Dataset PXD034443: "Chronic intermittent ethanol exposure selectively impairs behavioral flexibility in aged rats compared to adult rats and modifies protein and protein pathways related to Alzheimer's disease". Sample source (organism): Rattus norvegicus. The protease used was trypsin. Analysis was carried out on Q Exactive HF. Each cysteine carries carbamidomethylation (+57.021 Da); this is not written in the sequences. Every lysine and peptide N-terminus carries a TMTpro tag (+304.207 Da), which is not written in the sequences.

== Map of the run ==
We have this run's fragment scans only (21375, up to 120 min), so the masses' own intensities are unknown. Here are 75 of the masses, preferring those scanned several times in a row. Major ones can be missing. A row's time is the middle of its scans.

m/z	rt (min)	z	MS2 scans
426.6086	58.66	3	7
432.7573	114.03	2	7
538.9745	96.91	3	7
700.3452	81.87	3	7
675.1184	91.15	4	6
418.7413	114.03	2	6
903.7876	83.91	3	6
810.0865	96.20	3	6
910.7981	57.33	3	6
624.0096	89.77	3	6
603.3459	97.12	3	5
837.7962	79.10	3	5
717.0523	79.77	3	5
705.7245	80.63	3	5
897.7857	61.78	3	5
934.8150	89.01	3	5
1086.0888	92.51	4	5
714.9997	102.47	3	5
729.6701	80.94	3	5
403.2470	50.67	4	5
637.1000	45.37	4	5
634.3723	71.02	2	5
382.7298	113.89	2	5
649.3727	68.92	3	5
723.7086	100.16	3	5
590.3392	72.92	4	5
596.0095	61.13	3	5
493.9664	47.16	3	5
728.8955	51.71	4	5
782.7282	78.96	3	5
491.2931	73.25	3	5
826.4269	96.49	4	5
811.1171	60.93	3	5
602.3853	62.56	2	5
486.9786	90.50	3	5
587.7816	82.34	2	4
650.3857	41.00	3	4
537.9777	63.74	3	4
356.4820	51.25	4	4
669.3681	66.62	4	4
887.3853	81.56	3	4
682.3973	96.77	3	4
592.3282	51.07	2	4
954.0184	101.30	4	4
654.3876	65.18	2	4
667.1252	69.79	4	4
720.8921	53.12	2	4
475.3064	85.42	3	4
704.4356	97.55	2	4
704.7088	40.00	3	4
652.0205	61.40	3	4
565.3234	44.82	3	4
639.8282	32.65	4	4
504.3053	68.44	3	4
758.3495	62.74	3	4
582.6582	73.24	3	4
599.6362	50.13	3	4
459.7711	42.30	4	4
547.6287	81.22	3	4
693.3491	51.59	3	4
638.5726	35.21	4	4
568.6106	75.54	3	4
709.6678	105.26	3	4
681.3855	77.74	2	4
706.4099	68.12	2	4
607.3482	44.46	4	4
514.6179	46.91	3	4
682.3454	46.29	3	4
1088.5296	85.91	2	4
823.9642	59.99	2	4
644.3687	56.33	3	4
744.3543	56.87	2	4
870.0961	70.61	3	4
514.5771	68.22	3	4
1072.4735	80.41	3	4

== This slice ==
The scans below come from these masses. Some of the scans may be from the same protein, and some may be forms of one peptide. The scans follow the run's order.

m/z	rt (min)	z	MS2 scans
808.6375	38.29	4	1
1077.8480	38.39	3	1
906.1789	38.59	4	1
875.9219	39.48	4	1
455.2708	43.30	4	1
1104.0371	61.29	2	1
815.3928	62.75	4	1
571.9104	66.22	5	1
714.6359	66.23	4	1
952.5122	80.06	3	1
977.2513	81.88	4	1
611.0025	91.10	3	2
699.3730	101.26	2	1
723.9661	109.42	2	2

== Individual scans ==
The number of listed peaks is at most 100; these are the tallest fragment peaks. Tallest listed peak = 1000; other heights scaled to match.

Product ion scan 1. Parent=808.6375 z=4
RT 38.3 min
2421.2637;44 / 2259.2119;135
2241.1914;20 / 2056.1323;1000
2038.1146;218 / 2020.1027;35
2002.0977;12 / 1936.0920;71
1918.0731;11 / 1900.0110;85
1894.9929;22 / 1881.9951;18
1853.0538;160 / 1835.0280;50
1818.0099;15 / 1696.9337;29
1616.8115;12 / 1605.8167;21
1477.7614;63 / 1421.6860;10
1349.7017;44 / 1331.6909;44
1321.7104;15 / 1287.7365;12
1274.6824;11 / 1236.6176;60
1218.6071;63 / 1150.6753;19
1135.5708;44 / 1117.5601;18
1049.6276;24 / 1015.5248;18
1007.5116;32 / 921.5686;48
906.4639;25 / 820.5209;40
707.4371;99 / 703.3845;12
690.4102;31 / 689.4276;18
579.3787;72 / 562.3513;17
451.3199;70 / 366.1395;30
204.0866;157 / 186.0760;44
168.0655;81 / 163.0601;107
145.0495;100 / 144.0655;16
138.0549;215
Suggested sequence: FN(HexNAc2Hex6)HTQTIQQK - 0.90
Protein: Neuronal cell adhesion molecule (Nrcam, P97686)
Ions assigned: 138.0549 (oxonium HexNAc fragment), 144.0655 (oxonium HexNAc fragment), 168.0655 (oxonium HexNAc-2H2O), 186.0760 (oxonium HexNAc-H2O), 204.0866 (oxonium HexNAc), 366.1395 (oxonium HexHexNAc), 451.3199 (y1), 562.3513 (y2-17), 579.3787 (y2), 689.4276 (y3-18), 690.4102 (y3-17), 703.3845 (b3), 707.4371 (y3), 820.5209 (y4), 921.5686 (y5), 1015.5248 (b6-18), 1049.6276 (y6), 1150.6753 (y7), 1274.6824 (b8), 1287.7365 (y8), 1853.0538 (Y0), 2056.1323 (Y1), 2259.2119 (Y2), 2421.2637 (Y3)

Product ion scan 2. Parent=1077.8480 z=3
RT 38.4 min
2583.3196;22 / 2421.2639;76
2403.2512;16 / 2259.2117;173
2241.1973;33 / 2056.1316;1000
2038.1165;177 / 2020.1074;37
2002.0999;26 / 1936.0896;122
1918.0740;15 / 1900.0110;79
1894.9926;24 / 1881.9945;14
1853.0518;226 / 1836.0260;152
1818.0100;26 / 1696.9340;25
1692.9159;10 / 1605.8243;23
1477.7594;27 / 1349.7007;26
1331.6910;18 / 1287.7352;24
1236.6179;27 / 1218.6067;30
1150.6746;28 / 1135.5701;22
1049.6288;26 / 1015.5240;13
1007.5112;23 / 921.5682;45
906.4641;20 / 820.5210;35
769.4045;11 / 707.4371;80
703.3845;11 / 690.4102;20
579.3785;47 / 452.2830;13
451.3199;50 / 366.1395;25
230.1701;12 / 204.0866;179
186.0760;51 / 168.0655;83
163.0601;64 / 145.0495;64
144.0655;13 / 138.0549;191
Suggested sequence: FN(HexNAc2Hex6)HTQTIQQK - 0.90
Protein: Neuronal cell adhesion molecule (Nrcam, P97686)
Ions assigned: 138.0549 (oxonium HexNAc fragment), 144.0655 (oxonium HexNAc fragment), 168.0655 (oxonium HexNAc-2H2O), 186.0760 (oxonium HexNAc-H2O), 204.0866 (oxonium HexNAc), 366.1395 (oxonium HexHexNAc), 451.3199 (y1), 452.2830 (b1), 579.3785 (y2), 690.4102 (y3-17), 703.3845 (b3), 707.4371 (y3), 820.5210 (y4), 921.5682 (y5), 1015.5240 (b6-18), 1049.6288 (y6), 1150.6746 (y7), 1287.7352 (y8), 1853.0518 (Y0), 2056.1316 (Y1), 2259.2117 (Y2), 2421.2639 (Y3), 2583.3196 (Y4)

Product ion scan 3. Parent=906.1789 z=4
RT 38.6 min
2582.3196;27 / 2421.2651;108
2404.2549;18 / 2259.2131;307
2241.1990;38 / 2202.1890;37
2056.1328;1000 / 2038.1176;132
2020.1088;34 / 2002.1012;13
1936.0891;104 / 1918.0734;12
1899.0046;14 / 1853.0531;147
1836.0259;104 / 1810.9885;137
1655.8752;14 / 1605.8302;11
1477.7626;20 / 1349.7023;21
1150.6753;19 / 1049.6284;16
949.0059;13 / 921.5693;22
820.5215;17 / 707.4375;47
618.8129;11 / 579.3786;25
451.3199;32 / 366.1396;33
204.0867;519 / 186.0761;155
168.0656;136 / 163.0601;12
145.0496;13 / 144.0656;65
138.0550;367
Suggested sequence: FN(HexNAc4Hex5Fuc1)HTQTIQQK - 0.90
Protein: Neuronal cell adhesion molecule (Nrcam, P97686)
Ions assigned: 138.0550 (oxonium HexNAc fragment), 144.0656 (oxonium HexNAc fragment), 168.0656 (oxonium HexNAc-2H2O), 186.0761 (oxonium HexNAc-H2O), 204.0867 (oxonium HexNAc), 366.1396 (oxonium HexHexNAc), 451.3199 (y1), 579.3786 (y2), 707.4375 (y3), 820.5215 (y4), 921.5693 (y5), 1049.6284 (y6), 1150.6753 (y7), 1853.0531 (Y0), 2056.1328 (Y1), 2202.1890 (Y1+Fuc), 2259.2131 (Y2), 2421.2651 (Y3)

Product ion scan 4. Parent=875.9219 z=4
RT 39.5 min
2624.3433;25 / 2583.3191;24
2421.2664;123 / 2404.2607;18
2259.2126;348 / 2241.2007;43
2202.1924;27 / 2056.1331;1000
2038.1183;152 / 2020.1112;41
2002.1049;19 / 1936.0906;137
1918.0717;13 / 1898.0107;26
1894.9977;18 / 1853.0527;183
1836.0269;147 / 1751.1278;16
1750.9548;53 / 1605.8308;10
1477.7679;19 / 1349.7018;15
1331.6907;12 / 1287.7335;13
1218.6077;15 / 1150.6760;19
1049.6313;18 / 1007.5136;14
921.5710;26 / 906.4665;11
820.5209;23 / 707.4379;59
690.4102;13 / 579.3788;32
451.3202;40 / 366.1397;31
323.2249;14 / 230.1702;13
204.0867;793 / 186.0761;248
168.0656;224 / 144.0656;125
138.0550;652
Suggested sequence: FN(HexNAc5Hex3Fuc1)HTQTIQQK - 0.90
Protein: Neuronal cell adhesion molecule (Nrcam, P97686)
Ions assigned: 138.0550 (oxonium HexNAc fragment), 144.0656 (oxonium HexNAc fragment), 168.0656 (oxonium HexNAc-2H2O), 186.0761 (oxonium HexNAc-H2O), 204.0867 (oxonium HexNAc), 366.1397 (oxonium HexHexNAc), 451.3202 (y1), 579.3788 (y2), 690.4102 (y3-17), 707.4379 (y3), 820.5209 (y4), 921.5710 (y5), 1049.6313 (y6), 1150.6760 (y7), 1287.7335 (y8), 1853.0527 (Y0), 2056.1331 (Y1), 2202.1924 (Y1+Fuc), 2259.2126 (Y2), 2421.2664 (Y3), 2583.3191 (Y4)

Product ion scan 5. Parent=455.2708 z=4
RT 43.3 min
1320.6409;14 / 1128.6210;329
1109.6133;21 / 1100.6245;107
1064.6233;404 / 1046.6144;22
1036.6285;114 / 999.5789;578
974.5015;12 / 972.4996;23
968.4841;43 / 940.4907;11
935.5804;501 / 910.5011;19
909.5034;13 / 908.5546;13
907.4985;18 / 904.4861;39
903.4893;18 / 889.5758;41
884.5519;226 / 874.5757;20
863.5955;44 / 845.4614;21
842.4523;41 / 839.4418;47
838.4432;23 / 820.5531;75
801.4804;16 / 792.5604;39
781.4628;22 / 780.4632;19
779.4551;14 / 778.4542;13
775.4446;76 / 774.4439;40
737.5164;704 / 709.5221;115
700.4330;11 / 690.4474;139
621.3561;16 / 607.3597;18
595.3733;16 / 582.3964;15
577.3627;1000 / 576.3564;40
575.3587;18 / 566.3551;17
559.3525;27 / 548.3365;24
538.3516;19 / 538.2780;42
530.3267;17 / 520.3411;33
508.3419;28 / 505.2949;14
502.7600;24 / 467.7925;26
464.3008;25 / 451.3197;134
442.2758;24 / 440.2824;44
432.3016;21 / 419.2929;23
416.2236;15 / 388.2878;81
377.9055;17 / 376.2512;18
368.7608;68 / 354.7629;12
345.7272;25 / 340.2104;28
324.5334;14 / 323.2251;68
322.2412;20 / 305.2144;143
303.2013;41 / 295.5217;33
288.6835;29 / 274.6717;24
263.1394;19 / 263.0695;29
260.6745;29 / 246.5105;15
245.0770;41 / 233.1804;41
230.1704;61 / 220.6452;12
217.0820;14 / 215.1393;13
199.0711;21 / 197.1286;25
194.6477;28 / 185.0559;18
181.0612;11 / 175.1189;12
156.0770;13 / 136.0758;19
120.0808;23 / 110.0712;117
Suggested sequence: KM(ox)DELGS(-h2o)K - 0.85; or anything else - 0.15
Protein: Claudin-11 (Cldn11, Q99P82)
Ions assigned: 217.0820 (internal DE-28), 245.0770 (internal DE), 260.6745 (y2^2), 263.0695 (internal M(ox)D), 305.2144 (cleaved tag), 345.7272 (y4^2), 451.3197 (y1), 520.3411 (y2), 559.3525 (y3-18), 577.3627 (y3), 621.3561 (b5^2), 690.4474 (y4), 709.5221 (a1), 737.5164 (b1), 801.4804 (y5-18), 820.5531 (b2-64), 884.5519 (b2), 935.5804 (b3-64), 999.5789 (b3), 1064.6233 (b4-64), 1100.6245 (a4), 1128.6210 (b4)

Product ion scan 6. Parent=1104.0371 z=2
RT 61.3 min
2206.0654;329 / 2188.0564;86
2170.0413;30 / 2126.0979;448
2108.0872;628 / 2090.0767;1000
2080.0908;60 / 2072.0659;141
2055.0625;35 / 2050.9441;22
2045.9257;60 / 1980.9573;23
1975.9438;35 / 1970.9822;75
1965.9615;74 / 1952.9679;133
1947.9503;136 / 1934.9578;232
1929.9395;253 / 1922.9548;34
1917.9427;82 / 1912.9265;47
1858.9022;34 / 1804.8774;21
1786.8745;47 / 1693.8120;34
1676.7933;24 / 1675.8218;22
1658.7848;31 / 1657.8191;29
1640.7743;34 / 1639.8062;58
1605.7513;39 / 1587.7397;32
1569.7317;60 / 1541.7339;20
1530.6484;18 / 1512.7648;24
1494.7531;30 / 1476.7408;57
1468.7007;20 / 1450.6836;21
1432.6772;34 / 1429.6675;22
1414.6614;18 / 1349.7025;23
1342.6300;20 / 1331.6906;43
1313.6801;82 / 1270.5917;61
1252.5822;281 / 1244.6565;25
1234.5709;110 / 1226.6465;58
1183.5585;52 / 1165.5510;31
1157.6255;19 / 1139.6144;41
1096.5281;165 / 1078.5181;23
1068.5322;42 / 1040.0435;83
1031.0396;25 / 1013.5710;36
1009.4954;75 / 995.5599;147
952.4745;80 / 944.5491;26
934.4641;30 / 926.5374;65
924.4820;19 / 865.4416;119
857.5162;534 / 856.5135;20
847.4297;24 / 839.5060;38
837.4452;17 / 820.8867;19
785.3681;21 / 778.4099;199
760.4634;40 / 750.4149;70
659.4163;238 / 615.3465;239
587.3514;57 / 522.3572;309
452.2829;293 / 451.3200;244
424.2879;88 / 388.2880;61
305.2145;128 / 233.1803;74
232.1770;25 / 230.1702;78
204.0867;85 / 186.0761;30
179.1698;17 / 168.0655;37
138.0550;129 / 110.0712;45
Suggested sequence: FYYSSGSSS(ph)PTHAK - 0.98
Protein: Claudin-11 (Cldn11, Q99P82)
Ions assigned: 110.0712 (imm(H)), 305.2145 (cleaved tag), 424.2879 (a1), 451.3200 (y1), 452.2829 (b1), 522.3572 (y2), 587.3514 (a2), 615.3465 (b2), 659.4163 (y3), 750.4149 (a3), 760.4634 (y4), 778.4099 (b3), 837.4452 (a4), 839.5060 (y5-18), 847.4297 (b4-18), 857.5162 (y5), 865.4416 (b4), 924.4820 (a5), 926.5374 (y6-98), 934.4641 (b5-18), 952.4745 (b5), 1009.4954 (b6), 1013.5710 (y7-98), 1068.5322 (a7), 1078.5181 (b7-18), 1096.5281 (b7), 1157.6255 (y9-98), 1165.5510 (b8-18), 1183.5585 (b8), 1244.6565 (y10-98), 1252.5822 (b9-98), 1331.6906 (y11-98), 1342.6300 (y10), 1429.6675 (y11), 1450.6836 (b11-98), 1494.7531 (y12-98), 1530.6484 (b11-18), 1587.7397 (b12-98), 1657.8191 (y13-98), 1658.7848 (b13-98)

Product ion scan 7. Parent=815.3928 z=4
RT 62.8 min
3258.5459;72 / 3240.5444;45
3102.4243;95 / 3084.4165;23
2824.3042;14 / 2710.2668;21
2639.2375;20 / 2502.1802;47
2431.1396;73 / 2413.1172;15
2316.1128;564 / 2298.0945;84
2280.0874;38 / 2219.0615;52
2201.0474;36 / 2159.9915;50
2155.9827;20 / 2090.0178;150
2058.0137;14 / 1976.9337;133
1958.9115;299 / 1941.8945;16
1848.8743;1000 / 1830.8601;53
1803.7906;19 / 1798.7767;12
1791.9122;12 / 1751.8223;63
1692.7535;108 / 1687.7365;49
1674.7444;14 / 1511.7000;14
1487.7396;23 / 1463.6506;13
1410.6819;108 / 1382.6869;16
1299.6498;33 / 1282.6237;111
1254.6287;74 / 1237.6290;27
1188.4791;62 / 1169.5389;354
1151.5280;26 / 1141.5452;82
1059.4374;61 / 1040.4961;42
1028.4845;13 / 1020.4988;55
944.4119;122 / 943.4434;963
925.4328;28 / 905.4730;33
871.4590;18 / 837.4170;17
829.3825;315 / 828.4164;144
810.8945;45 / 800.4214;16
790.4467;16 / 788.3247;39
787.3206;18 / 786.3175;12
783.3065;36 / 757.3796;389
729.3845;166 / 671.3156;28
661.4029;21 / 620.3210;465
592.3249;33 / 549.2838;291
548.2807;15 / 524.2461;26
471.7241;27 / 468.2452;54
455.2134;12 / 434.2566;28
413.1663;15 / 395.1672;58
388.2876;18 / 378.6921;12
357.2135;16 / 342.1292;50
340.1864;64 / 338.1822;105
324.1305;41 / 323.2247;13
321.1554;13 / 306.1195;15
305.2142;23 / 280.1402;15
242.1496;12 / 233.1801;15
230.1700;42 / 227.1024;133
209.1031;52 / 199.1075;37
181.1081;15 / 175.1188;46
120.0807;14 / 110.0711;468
Suggested sequence: EDAHADPEIQPMKEDDGTFGEYR - 0.99
Protein: a variant or close relative of Neuronal cell adhesion molecule (Nrcam, P97686)
Ions assigned: 110.0711 (imm(H)), 120.0807 (imm(F)), 175.1188 (y1), 181.1081 (internal AH-28), 199.1075 (internal PE-28), 209.1031 (internal AH), 227.1024 (internal PE), 242.1496 (internal IQ), 280.1402 (internal AHA), 305.2142 (cleaved tag), 321.1554 (y2-17), 324.1305 (internal DAH), 338.1822 (y2), 340.1864 (internal PEI), 342.1292 (internal DPE), 395.1672 (internal DAHA), 413.1663 (internal ADPE), 434.2566 (b1), 455.2134 (internal DPEI), 468.2452 (internal PEIQ), 524.2461 (y4), 549.2838 (b2), 592.3249 (a3), 620.3210 (b3), 661.4029 (internal PMK), 671.3156 (y5), 729.3845 (a4), 757.3796 (b4), 790.4467 (internal PMKE), 800.4214 (a5), 810.8945 (y11^2), 828.4164 (b5), 829.3825 (y7), 905.4730 (internal PMKED), 925.4328 (b6-18), 943.4434 (b6), 944.4119 (y8), 1020.4988 (internal PMKEDD), 1040.4961 (b7), 1059.4374 (y9), 1141.5452 (a8), 1151.5280 (b8-18), 1169.5389 (b8), 1188.4791 (y10), 1254.6287 (a9), 1282.6237 (b9), 1382.6869 (a10), 1410.6819 (b10), 1751.8223 (y12), 1830.8601 (y13-18), 1848.8743 (y13), 1958.9115 (y14-18), 1976.9337 (y14), 2090.0178 (y15), 2201.0474 (y16-18), 2219.0615 (y16), 2316.1128 (y17), 2431.1396 (y18), 2502.1802 (y19), 2639.2375 (y20), 2710.2668 (y21), 3084.4165 (b22), 3258.5459 (parent)

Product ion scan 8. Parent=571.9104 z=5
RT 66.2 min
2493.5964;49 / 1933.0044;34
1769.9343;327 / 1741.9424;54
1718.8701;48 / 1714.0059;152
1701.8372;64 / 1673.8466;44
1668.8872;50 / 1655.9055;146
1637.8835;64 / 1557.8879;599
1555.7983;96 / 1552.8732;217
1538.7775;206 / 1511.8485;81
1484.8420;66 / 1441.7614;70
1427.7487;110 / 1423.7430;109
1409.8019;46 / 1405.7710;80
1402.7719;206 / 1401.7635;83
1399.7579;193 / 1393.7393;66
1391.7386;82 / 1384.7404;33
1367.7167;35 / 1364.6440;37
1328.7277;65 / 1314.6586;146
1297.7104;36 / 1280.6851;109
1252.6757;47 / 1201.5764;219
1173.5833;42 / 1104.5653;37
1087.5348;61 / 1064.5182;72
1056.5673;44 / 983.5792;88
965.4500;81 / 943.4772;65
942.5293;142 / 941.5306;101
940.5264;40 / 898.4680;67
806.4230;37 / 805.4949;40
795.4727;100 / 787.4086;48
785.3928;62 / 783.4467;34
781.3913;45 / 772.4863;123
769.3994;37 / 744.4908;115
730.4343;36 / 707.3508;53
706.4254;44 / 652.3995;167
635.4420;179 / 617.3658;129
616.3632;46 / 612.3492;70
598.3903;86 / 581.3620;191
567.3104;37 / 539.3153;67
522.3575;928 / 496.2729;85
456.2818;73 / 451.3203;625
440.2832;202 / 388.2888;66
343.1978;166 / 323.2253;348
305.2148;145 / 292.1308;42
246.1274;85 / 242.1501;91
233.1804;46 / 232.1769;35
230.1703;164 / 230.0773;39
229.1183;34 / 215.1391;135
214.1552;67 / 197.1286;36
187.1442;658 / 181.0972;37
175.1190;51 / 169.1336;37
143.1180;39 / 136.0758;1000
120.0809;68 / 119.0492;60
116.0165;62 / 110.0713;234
Suggested sequence: TLQIIHVSEADSGNYQCIAK - 0.90
Protein: Neuronal cell adhesion molecule (Nrcam, P97686)
Ions assigned: 110.0713 (imm(H)), 136.0758 (imm(Y)), 305.2148 (cleaved tag), 451.3203 (y1), 522.3575 (y2), 635.4420 (y3), 795.4727 (y4), 1511.8485 (b11), 1637.8835 (b13-18), 1655.9055 (b13), 1741.9424 (a14), 1769.9343 (b14), 1933.0044 (b15)

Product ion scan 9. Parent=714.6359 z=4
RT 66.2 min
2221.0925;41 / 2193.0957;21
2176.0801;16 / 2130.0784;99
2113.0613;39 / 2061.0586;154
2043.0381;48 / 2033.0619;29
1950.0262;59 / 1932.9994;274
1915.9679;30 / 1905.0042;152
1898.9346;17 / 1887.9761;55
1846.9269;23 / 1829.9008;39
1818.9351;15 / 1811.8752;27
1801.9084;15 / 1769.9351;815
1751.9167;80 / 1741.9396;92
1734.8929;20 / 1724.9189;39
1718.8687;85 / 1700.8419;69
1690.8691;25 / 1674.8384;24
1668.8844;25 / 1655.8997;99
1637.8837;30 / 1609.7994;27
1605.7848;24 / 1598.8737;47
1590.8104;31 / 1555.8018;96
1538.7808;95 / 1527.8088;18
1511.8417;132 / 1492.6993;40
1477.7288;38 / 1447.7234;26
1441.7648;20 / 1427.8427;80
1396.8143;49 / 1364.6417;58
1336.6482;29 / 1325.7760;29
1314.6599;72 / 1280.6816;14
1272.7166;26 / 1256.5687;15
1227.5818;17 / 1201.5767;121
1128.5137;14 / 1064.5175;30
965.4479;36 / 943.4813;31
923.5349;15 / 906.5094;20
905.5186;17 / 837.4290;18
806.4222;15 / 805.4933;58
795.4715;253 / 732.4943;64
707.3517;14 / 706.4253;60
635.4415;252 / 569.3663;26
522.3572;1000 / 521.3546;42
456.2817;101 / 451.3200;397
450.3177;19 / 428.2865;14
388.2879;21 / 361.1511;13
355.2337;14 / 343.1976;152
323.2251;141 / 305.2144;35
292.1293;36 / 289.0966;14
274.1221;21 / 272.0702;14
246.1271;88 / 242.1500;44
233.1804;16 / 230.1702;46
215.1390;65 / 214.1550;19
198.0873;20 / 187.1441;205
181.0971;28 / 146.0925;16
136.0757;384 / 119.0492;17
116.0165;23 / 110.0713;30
Same neutral mass as scan 8, in a different charge state and at about the same time. The peaks in common include that scan's b11, b13, b14, b15, y1, y2, y3 and y4.
Suggested sequence: TLQIIHVSEADSGNYQCIAK - 0.99
Protein: Neuronal cell adhesion molecule (Nrcam, P97686)
Ions assigned: 110.0713 (imm(H)), 136.0757 (imm(Y)), 214.1550 (internal LQ-28), 242.1500 (internal LQ), 246.1271 (internal CI-28), 274.1221 (internal CI), 289.0966 (internal QC), 292.1293 (internal YQ), 305.2144 (cleaved tag), 355.2337 (internal LQI), 451.3200 (y1), 522.3572 (y2), 635.4415 (y3), 795.4715 (y4), 906.5094 (y5-17), 923.5349 (y5), 1325.7760 (b9), 1396.8143 (b10), 1511.8417 (b11), 1598.8737 (b12), 1637.8837 (b13-18), 1655.8997 (b13), 1741.9396 (a14), 1751.9167 (b14-18), 1769.9351 (b14), 1905.0042 (a15), 1915.9679 (b15-17), 1932.9994 (b15), 2033.0619 (a16), 2043.0381 (b16-18), 2061.0586 (b16), 2193.0957 (a17), 2221.0925 (b17)

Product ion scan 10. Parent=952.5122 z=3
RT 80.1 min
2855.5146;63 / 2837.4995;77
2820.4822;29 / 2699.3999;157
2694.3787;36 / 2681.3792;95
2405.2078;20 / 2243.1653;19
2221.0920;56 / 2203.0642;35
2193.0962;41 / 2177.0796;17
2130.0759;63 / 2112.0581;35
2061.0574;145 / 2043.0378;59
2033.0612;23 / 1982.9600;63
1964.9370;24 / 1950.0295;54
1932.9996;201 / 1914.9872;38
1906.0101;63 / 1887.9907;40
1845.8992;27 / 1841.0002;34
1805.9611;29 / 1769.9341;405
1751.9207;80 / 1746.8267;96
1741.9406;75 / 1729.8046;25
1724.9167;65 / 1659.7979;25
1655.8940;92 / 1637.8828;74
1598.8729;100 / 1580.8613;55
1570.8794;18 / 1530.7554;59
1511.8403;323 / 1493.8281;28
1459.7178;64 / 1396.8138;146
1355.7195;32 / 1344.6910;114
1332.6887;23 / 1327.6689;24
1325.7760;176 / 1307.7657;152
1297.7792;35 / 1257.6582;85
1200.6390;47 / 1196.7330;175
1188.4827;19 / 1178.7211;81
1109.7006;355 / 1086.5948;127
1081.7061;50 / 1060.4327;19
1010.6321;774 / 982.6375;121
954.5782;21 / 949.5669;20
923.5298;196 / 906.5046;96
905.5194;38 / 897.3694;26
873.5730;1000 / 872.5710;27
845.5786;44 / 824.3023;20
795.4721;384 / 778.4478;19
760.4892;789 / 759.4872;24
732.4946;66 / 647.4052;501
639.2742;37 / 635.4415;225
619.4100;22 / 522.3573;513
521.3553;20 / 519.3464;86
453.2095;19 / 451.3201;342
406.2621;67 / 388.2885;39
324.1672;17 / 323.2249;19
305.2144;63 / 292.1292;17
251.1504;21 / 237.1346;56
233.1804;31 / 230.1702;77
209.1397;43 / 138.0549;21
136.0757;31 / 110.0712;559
The same neutral mass as scan 9, at another charge, but 14 min later. Recurring here: that scan's b15, b16, b17, y1, y2, y3, y4 and y5.
Suggested sequence: TLQIIHVSEADSGNYQCIAK - 0.99
Protein: Neuronal cell adhesion molecule (Nrcam, P97686)
Ions assigned: 110.0712 (imm(H)), 136.0757 (imm(Y)), 209.1397 (internal HV-28), 237.1346 (internal HV), 251.1504 (internal IH), 292.1292 (internal YQ), 305.2144 (cleaved tag), 324.1672 (internal HVS), 406.2621 (b1), 451.3201 (y1), 453.2095 (internal HVSE), 519.3464 (b2), 522.3573 (y2), 619.4100 (a3), 635.4415 (y3), 647.4052 (b3), 732.4946 (a4), 760.4892 (b4), 778.4478 (y4-17), 795.4721 (y4), 845.5786 (a5), 873.5730 (b5), 906.5046 (y5-17), 923.5298 (y5), 982.6375 (a6), 1010.6321 (b6), 1081.7061 (a7), 1086.5948 (y6), 1109.7006 (b7), 1178.7211 (b8-18), 1196.7330 (b8), 1200.6390 (y7), 1257.6582 (y8), 1297.7792 (a9), 1307.7657 (b9-18), 1325.7760 (b9), 1327.6689 (y9-17), 1344.6910 (y9), 1396.8138 (b10), 1459.7178 (y10), 1493.8281 (b11-18), 1511.8403 (b11), 1530.7554 (y11), 1570.8794 (a12), 1580.8613 (b12-18), 1598.8729 (b12), 1637.8828 (b13-18), 1655.8940 (b13), 1659.7979 (y12), 1729.8046 (y13-17), 1741.9406 (a14), 1746.8267 (y13), 1751.9207 (b14-18), 1769.9341 (b14), 1845.8992 (y14), 1914.9872 (b15-18), 1932.9996 (b15), 1964.9370 (y15-18), 1982.9600 (y15), 2033.0612 (a16), 2043.0378 (b16-18), 2061.0574 (b16), 2193.0962 (a17), 2203.0642 (b17-18), 2221.0920 (b17), 2405.2078 (b19), 2855.5146 (parent)

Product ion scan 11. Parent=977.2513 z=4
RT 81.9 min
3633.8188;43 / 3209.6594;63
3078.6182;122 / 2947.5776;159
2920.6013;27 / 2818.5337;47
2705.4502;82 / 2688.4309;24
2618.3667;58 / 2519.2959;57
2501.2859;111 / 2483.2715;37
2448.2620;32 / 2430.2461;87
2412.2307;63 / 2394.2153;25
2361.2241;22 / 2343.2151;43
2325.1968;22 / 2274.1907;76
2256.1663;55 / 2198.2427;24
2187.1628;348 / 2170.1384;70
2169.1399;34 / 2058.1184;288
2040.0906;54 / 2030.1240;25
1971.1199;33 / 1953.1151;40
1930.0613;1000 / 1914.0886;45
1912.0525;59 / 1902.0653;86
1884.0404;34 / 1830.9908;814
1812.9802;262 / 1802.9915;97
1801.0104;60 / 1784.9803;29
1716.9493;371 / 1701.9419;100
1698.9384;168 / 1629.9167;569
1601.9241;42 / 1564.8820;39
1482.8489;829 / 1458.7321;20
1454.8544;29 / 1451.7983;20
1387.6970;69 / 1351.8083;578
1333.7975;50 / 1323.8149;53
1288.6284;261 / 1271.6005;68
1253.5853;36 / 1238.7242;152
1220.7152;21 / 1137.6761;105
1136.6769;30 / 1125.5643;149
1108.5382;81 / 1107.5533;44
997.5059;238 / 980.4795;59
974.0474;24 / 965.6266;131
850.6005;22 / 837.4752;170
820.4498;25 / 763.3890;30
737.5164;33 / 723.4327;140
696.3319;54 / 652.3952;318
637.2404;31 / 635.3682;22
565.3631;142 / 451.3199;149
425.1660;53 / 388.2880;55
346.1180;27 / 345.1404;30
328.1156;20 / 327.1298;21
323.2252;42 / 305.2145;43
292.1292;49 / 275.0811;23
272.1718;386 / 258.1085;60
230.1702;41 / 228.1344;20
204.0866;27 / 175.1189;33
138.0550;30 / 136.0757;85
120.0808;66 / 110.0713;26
Suggested sequence: KIDGDTIMFSNVQESSSAVYQCNASNK - 0.99
Protein: Neuronal cell adhesion molecule (Nrcam, P97686)
Ions assigned: 120.0808 (imm(F)), 136.0757 (imm(Y)), 228.1344 (internal VQ), 258.1085 (internal QE), 275.0811 (internal CN), 292.1292 (internal YQ), 305.2145 (cleaved tag), 327.1298 (internal QES-18), 345.1404 (internal QES), 346.1180 (internal CNA), 451.3199 (y1), 565.3631 (y2), 635.3682 (y3-17), 652.3952 (y3), 723.4327 (y4), 737.5164 (b1), 820.4498 (y5-17), 837.4752 (y5), 850.6005 (b2), 965.6266 (b3), 980.4795 (y6-17), 997.5059 (y6), 1107.5533 (y7-18), 1108.5382 (y7-17), 1125.5643 (y7), 1137.6761 (b5), 1220.7152 (b6-18), 1238.7242 (b6), 1271.6005 (y8-17), 1288.6284 (y8), 1323.8149 (a7), 1333.7975 (b7-18), 1351.8083 (b7), 1387.6970 (y9), 1454.8544 (a8), 1458.7321 (y10), 1482.8489 (b8), 1601.9241 (a9), 1629.9167 (b9), 1698.9384 (b10-18), 1716.9493 (b10), 1802.9915 (a11), 1812.9802 (b11-18), 1830.9908 (b11), 1902.0653 (a12), 1912.0525 (b12-18), 1930.0613 (b12), 2030.1240 (a13), 2058.1184 (b13), 2169.1399 (b14-18), 2170.1384 (b14-17), 2187.1628 (b14), 2256.1663 (b15-18), 2274.1907 (b15), 2343.2151 (b16-18), 2361.2241 (b16), 2430.2461 (b17-18), 2448.2620 (b17), 2501.2859 (b18-18), 2519.2959 (b18), 2618.3667 (b19)

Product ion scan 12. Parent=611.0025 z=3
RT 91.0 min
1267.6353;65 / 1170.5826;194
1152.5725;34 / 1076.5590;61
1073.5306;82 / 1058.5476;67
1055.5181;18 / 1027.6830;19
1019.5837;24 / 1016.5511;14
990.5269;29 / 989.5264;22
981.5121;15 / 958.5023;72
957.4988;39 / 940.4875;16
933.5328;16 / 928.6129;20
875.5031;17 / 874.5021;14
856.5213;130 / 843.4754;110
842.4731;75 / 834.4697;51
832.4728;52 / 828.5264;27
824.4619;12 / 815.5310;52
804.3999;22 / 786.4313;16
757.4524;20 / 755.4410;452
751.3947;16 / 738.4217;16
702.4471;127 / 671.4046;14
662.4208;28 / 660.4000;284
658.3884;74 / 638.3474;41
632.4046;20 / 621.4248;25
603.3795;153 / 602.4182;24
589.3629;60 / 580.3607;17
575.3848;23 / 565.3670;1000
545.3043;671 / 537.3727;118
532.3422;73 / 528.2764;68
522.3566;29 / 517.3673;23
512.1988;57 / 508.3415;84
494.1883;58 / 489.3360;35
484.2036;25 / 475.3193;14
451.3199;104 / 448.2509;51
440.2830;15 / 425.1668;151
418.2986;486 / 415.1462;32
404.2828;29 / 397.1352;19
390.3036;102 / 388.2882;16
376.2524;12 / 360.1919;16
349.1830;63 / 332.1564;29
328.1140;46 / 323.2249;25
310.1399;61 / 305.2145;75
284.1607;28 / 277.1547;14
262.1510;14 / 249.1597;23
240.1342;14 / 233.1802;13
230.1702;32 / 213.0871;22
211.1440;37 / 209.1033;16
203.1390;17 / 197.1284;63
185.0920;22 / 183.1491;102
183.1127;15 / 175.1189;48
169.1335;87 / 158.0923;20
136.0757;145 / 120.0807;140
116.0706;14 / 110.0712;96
Suggested sequence: LFPPDDSPLPVSSR - 0.99
Protein: Serine and arginine rich splicing factor 11 (Srsf11, A0ABK0LAC0)
Ions assigned: 120.0807 (imm(F)), 158.0923 (y1-17), 169.1335 (internal PV-28), 175.1189 (y1), 183.1491 (internal PL-28), 185.0920 (internal SP), 197.1284 (internal PV), 211.1440 (internal PL), 213.0871 (internal PD), 262.1510 (y2), 284.1607 (internal PVS), 305.2145 (cleaved tag), 310.1399 (internal PPD), 328.1140 (internal PDD), 332.1564 (y3-17), 349.1830 (y3), 390.3036 (a1), 415.1462 (internal PDDS), 418.2986 (b1), 425.1668 (internal PPDD), 448.2509 (y4), 512.1988 (internal PPDDS), 528.2764 (y5-17), 537.3727 (a2), 545.3043 (y5), 565.3670 (b2), 658.3884 (y6), 662.4208 (b3), 738.4217 (y7-17), 755.4410 (y7), 824.4619 (y8-18), 842.4731 (y8), 874.5021 (b5), 957.4988 (y9), 989.5264 (b6), 1058.5476 (b7-18), 1076.5590 (b7)

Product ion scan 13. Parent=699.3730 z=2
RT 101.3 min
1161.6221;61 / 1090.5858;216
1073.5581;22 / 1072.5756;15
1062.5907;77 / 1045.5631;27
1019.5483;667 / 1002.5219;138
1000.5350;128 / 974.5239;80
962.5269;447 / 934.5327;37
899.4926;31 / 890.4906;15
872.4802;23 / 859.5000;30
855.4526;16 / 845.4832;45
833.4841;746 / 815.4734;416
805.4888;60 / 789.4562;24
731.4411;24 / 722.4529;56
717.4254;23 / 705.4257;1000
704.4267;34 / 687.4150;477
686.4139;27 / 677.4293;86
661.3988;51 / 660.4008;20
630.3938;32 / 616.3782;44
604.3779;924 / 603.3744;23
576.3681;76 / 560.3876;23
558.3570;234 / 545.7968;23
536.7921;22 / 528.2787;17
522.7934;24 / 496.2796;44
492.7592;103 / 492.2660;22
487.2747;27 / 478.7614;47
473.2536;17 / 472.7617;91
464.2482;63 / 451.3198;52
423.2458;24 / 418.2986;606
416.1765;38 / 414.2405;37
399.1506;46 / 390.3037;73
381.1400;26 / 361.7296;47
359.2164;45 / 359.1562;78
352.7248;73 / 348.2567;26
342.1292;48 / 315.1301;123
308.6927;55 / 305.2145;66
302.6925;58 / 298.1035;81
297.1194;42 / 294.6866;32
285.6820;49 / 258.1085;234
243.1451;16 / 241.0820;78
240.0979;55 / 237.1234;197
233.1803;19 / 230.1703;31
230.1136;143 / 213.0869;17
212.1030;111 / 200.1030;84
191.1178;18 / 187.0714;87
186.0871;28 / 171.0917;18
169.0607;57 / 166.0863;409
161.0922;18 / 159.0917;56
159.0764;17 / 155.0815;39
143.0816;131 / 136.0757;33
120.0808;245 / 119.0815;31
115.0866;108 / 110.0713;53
Suggested sequence: none found

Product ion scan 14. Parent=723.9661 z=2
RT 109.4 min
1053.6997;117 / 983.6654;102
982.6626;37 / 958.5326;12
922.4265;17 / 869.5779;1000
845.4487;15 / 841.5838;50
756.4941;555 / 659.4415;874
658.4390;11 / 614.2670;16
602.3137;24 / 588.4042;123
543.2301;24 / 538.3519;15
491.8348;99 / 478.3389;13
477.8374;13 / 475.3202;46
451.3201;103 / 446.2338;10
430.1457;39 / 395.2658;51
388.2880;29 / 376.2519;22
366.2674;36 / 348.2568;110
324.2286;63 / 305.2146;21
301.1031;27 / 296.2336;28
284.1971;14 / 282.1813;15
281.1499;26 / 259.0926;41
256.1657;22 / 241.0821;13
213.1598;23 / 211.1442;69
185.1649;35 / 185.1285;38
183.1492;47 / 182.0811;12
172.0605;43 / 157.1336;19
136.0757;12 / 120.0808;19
Suggested sequence: AVLAPLIALVY - 0.99
Protein: Thioredoxin-related transmembrane protein 2 (Tmx2, Q5XIK2)
Ions assigned: 136.0757 (imm(Y)), 157.1336 (internal LA-28), 182.0811 (y1), 183.1492 (internal PL-28), 185.1285 (internal LA), 185.1649 (internal VL-28), 211.1442 (internal PL), 213.1598 (internal VL), 281.1499 (y2), 282.1813 (internal LAP), 284.1971 (internal VLA), 305.2146 (cleaved tag), 324.2286 (internal PLI), 348.2568 (a1), 376.2519 (b1), 395.2658 (internal LAPL), 475.3202 (b2), 588.4042 (b3), 659.4415 (b4), 756.4941 (b5), 841.5838 (a6), 869.5779 (b6), 982.6626 (b7), 1053.6997 (b8)

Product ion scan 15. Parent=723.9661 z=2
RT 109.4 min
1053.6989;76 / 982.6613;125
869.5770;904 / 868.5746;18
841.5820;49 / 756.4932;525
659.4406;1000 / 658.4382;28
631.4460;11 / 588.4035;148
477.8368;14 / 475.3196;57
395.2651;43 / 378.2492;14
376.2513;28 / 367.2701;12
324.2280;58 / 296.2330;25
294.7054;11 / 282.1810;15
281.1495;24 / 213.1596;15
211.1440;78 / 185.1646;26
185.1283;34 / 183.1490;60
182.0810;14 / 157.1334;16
Same precursor as scan 14 and at about the same time. Recurring here: scan 14's b3, b4, b5, b6, b7, b8, y1 and y2.
Suggested sequence: AVLAPLIALVY - 0.99
Protein: Thioredoxin-related transmembrane protein 2 (Tmx2, Q5XIK2)
Ions assigned: 157.1334 (internal LA-28), 182.0810 (y1), 183.1490 (internal PL-28), 185.1283 (internal LA), 185.1646 (internal VL-28), 211.1440 (internal PL), 213.1596 (internal VL), 281.1495 (y2), 282.1810 (internal LAP), 324.2280 (internal PLI), 376.2513 (b1), 395.2651 (internal LAPL), 475.3196 (b2), 588.4035 (b3), 631.4460 (a4), 659.4406 (b4), 756.4932 (b5), 841.5820 (a6), 869.5770 (b6), 982.6613 (b7), 1053.6989 (b8)

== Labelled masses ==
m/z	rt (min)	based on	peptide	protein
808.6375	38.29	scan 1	FN(HexNAc2Hex6)HTQTIQQK	Nrcam
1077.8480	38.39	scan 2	FN(HexNAc2Hex6)HTQTIQQK	Nrcam
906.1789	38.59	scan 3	FN(HexNAc4Hex5Fuc1)HTQTIQQK	Nrcam
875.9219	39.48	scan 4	FN(HexNAc5Hex3Fuc1)HTQTIQQK	Nrcam
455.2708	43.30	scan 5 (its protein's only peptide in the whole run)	KM(ox)DELGS(-h2o)K	Cldn11 (rests on one peptide)
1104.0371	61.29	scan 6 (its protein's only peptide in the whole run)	FYYSSGSSS(ph)PTHAK	Cldn11 (rests on one peptide)
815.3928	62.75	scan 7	EDAHADPEIQPMKEDDGTFGEYR	a variant or close relative of Nrcam
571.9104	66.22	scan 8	TLQIIHVSEADSGNYQCIAK	Nrcam
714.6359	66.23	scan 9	TLQIIHVSEADSGNYQCIAK	Nrcam
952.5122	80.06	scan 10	TLQIIHVSEADSGNYQCIAK	Nrcam
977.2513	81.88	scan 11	KIDGDTIMFSNVQESSSAVYQCNASNK	Nrcam
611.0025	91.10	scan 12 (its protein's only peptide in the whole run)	LFPPDDSPLPVSSR	Srsf11 (rests on one peptide)
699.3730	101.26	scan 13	not assigned	-
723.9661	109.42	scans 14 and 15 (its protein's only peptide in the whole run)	AVLAPLIALVY	Tmx2 (rests on one peptide)

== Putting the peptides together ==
- Scans 1, 2, 3, 4, 7, 8, 9, 10 and 11: 4 peptides of Neuronal cell adhesion molecule (Nrcam, P97686) or of its close relatives.
- Scans 5 and 6: 2 peptides of Claudin-11 (Cldn11, Q99P82). These scans cover residues 43-50 and 190-203 of its 207 residues.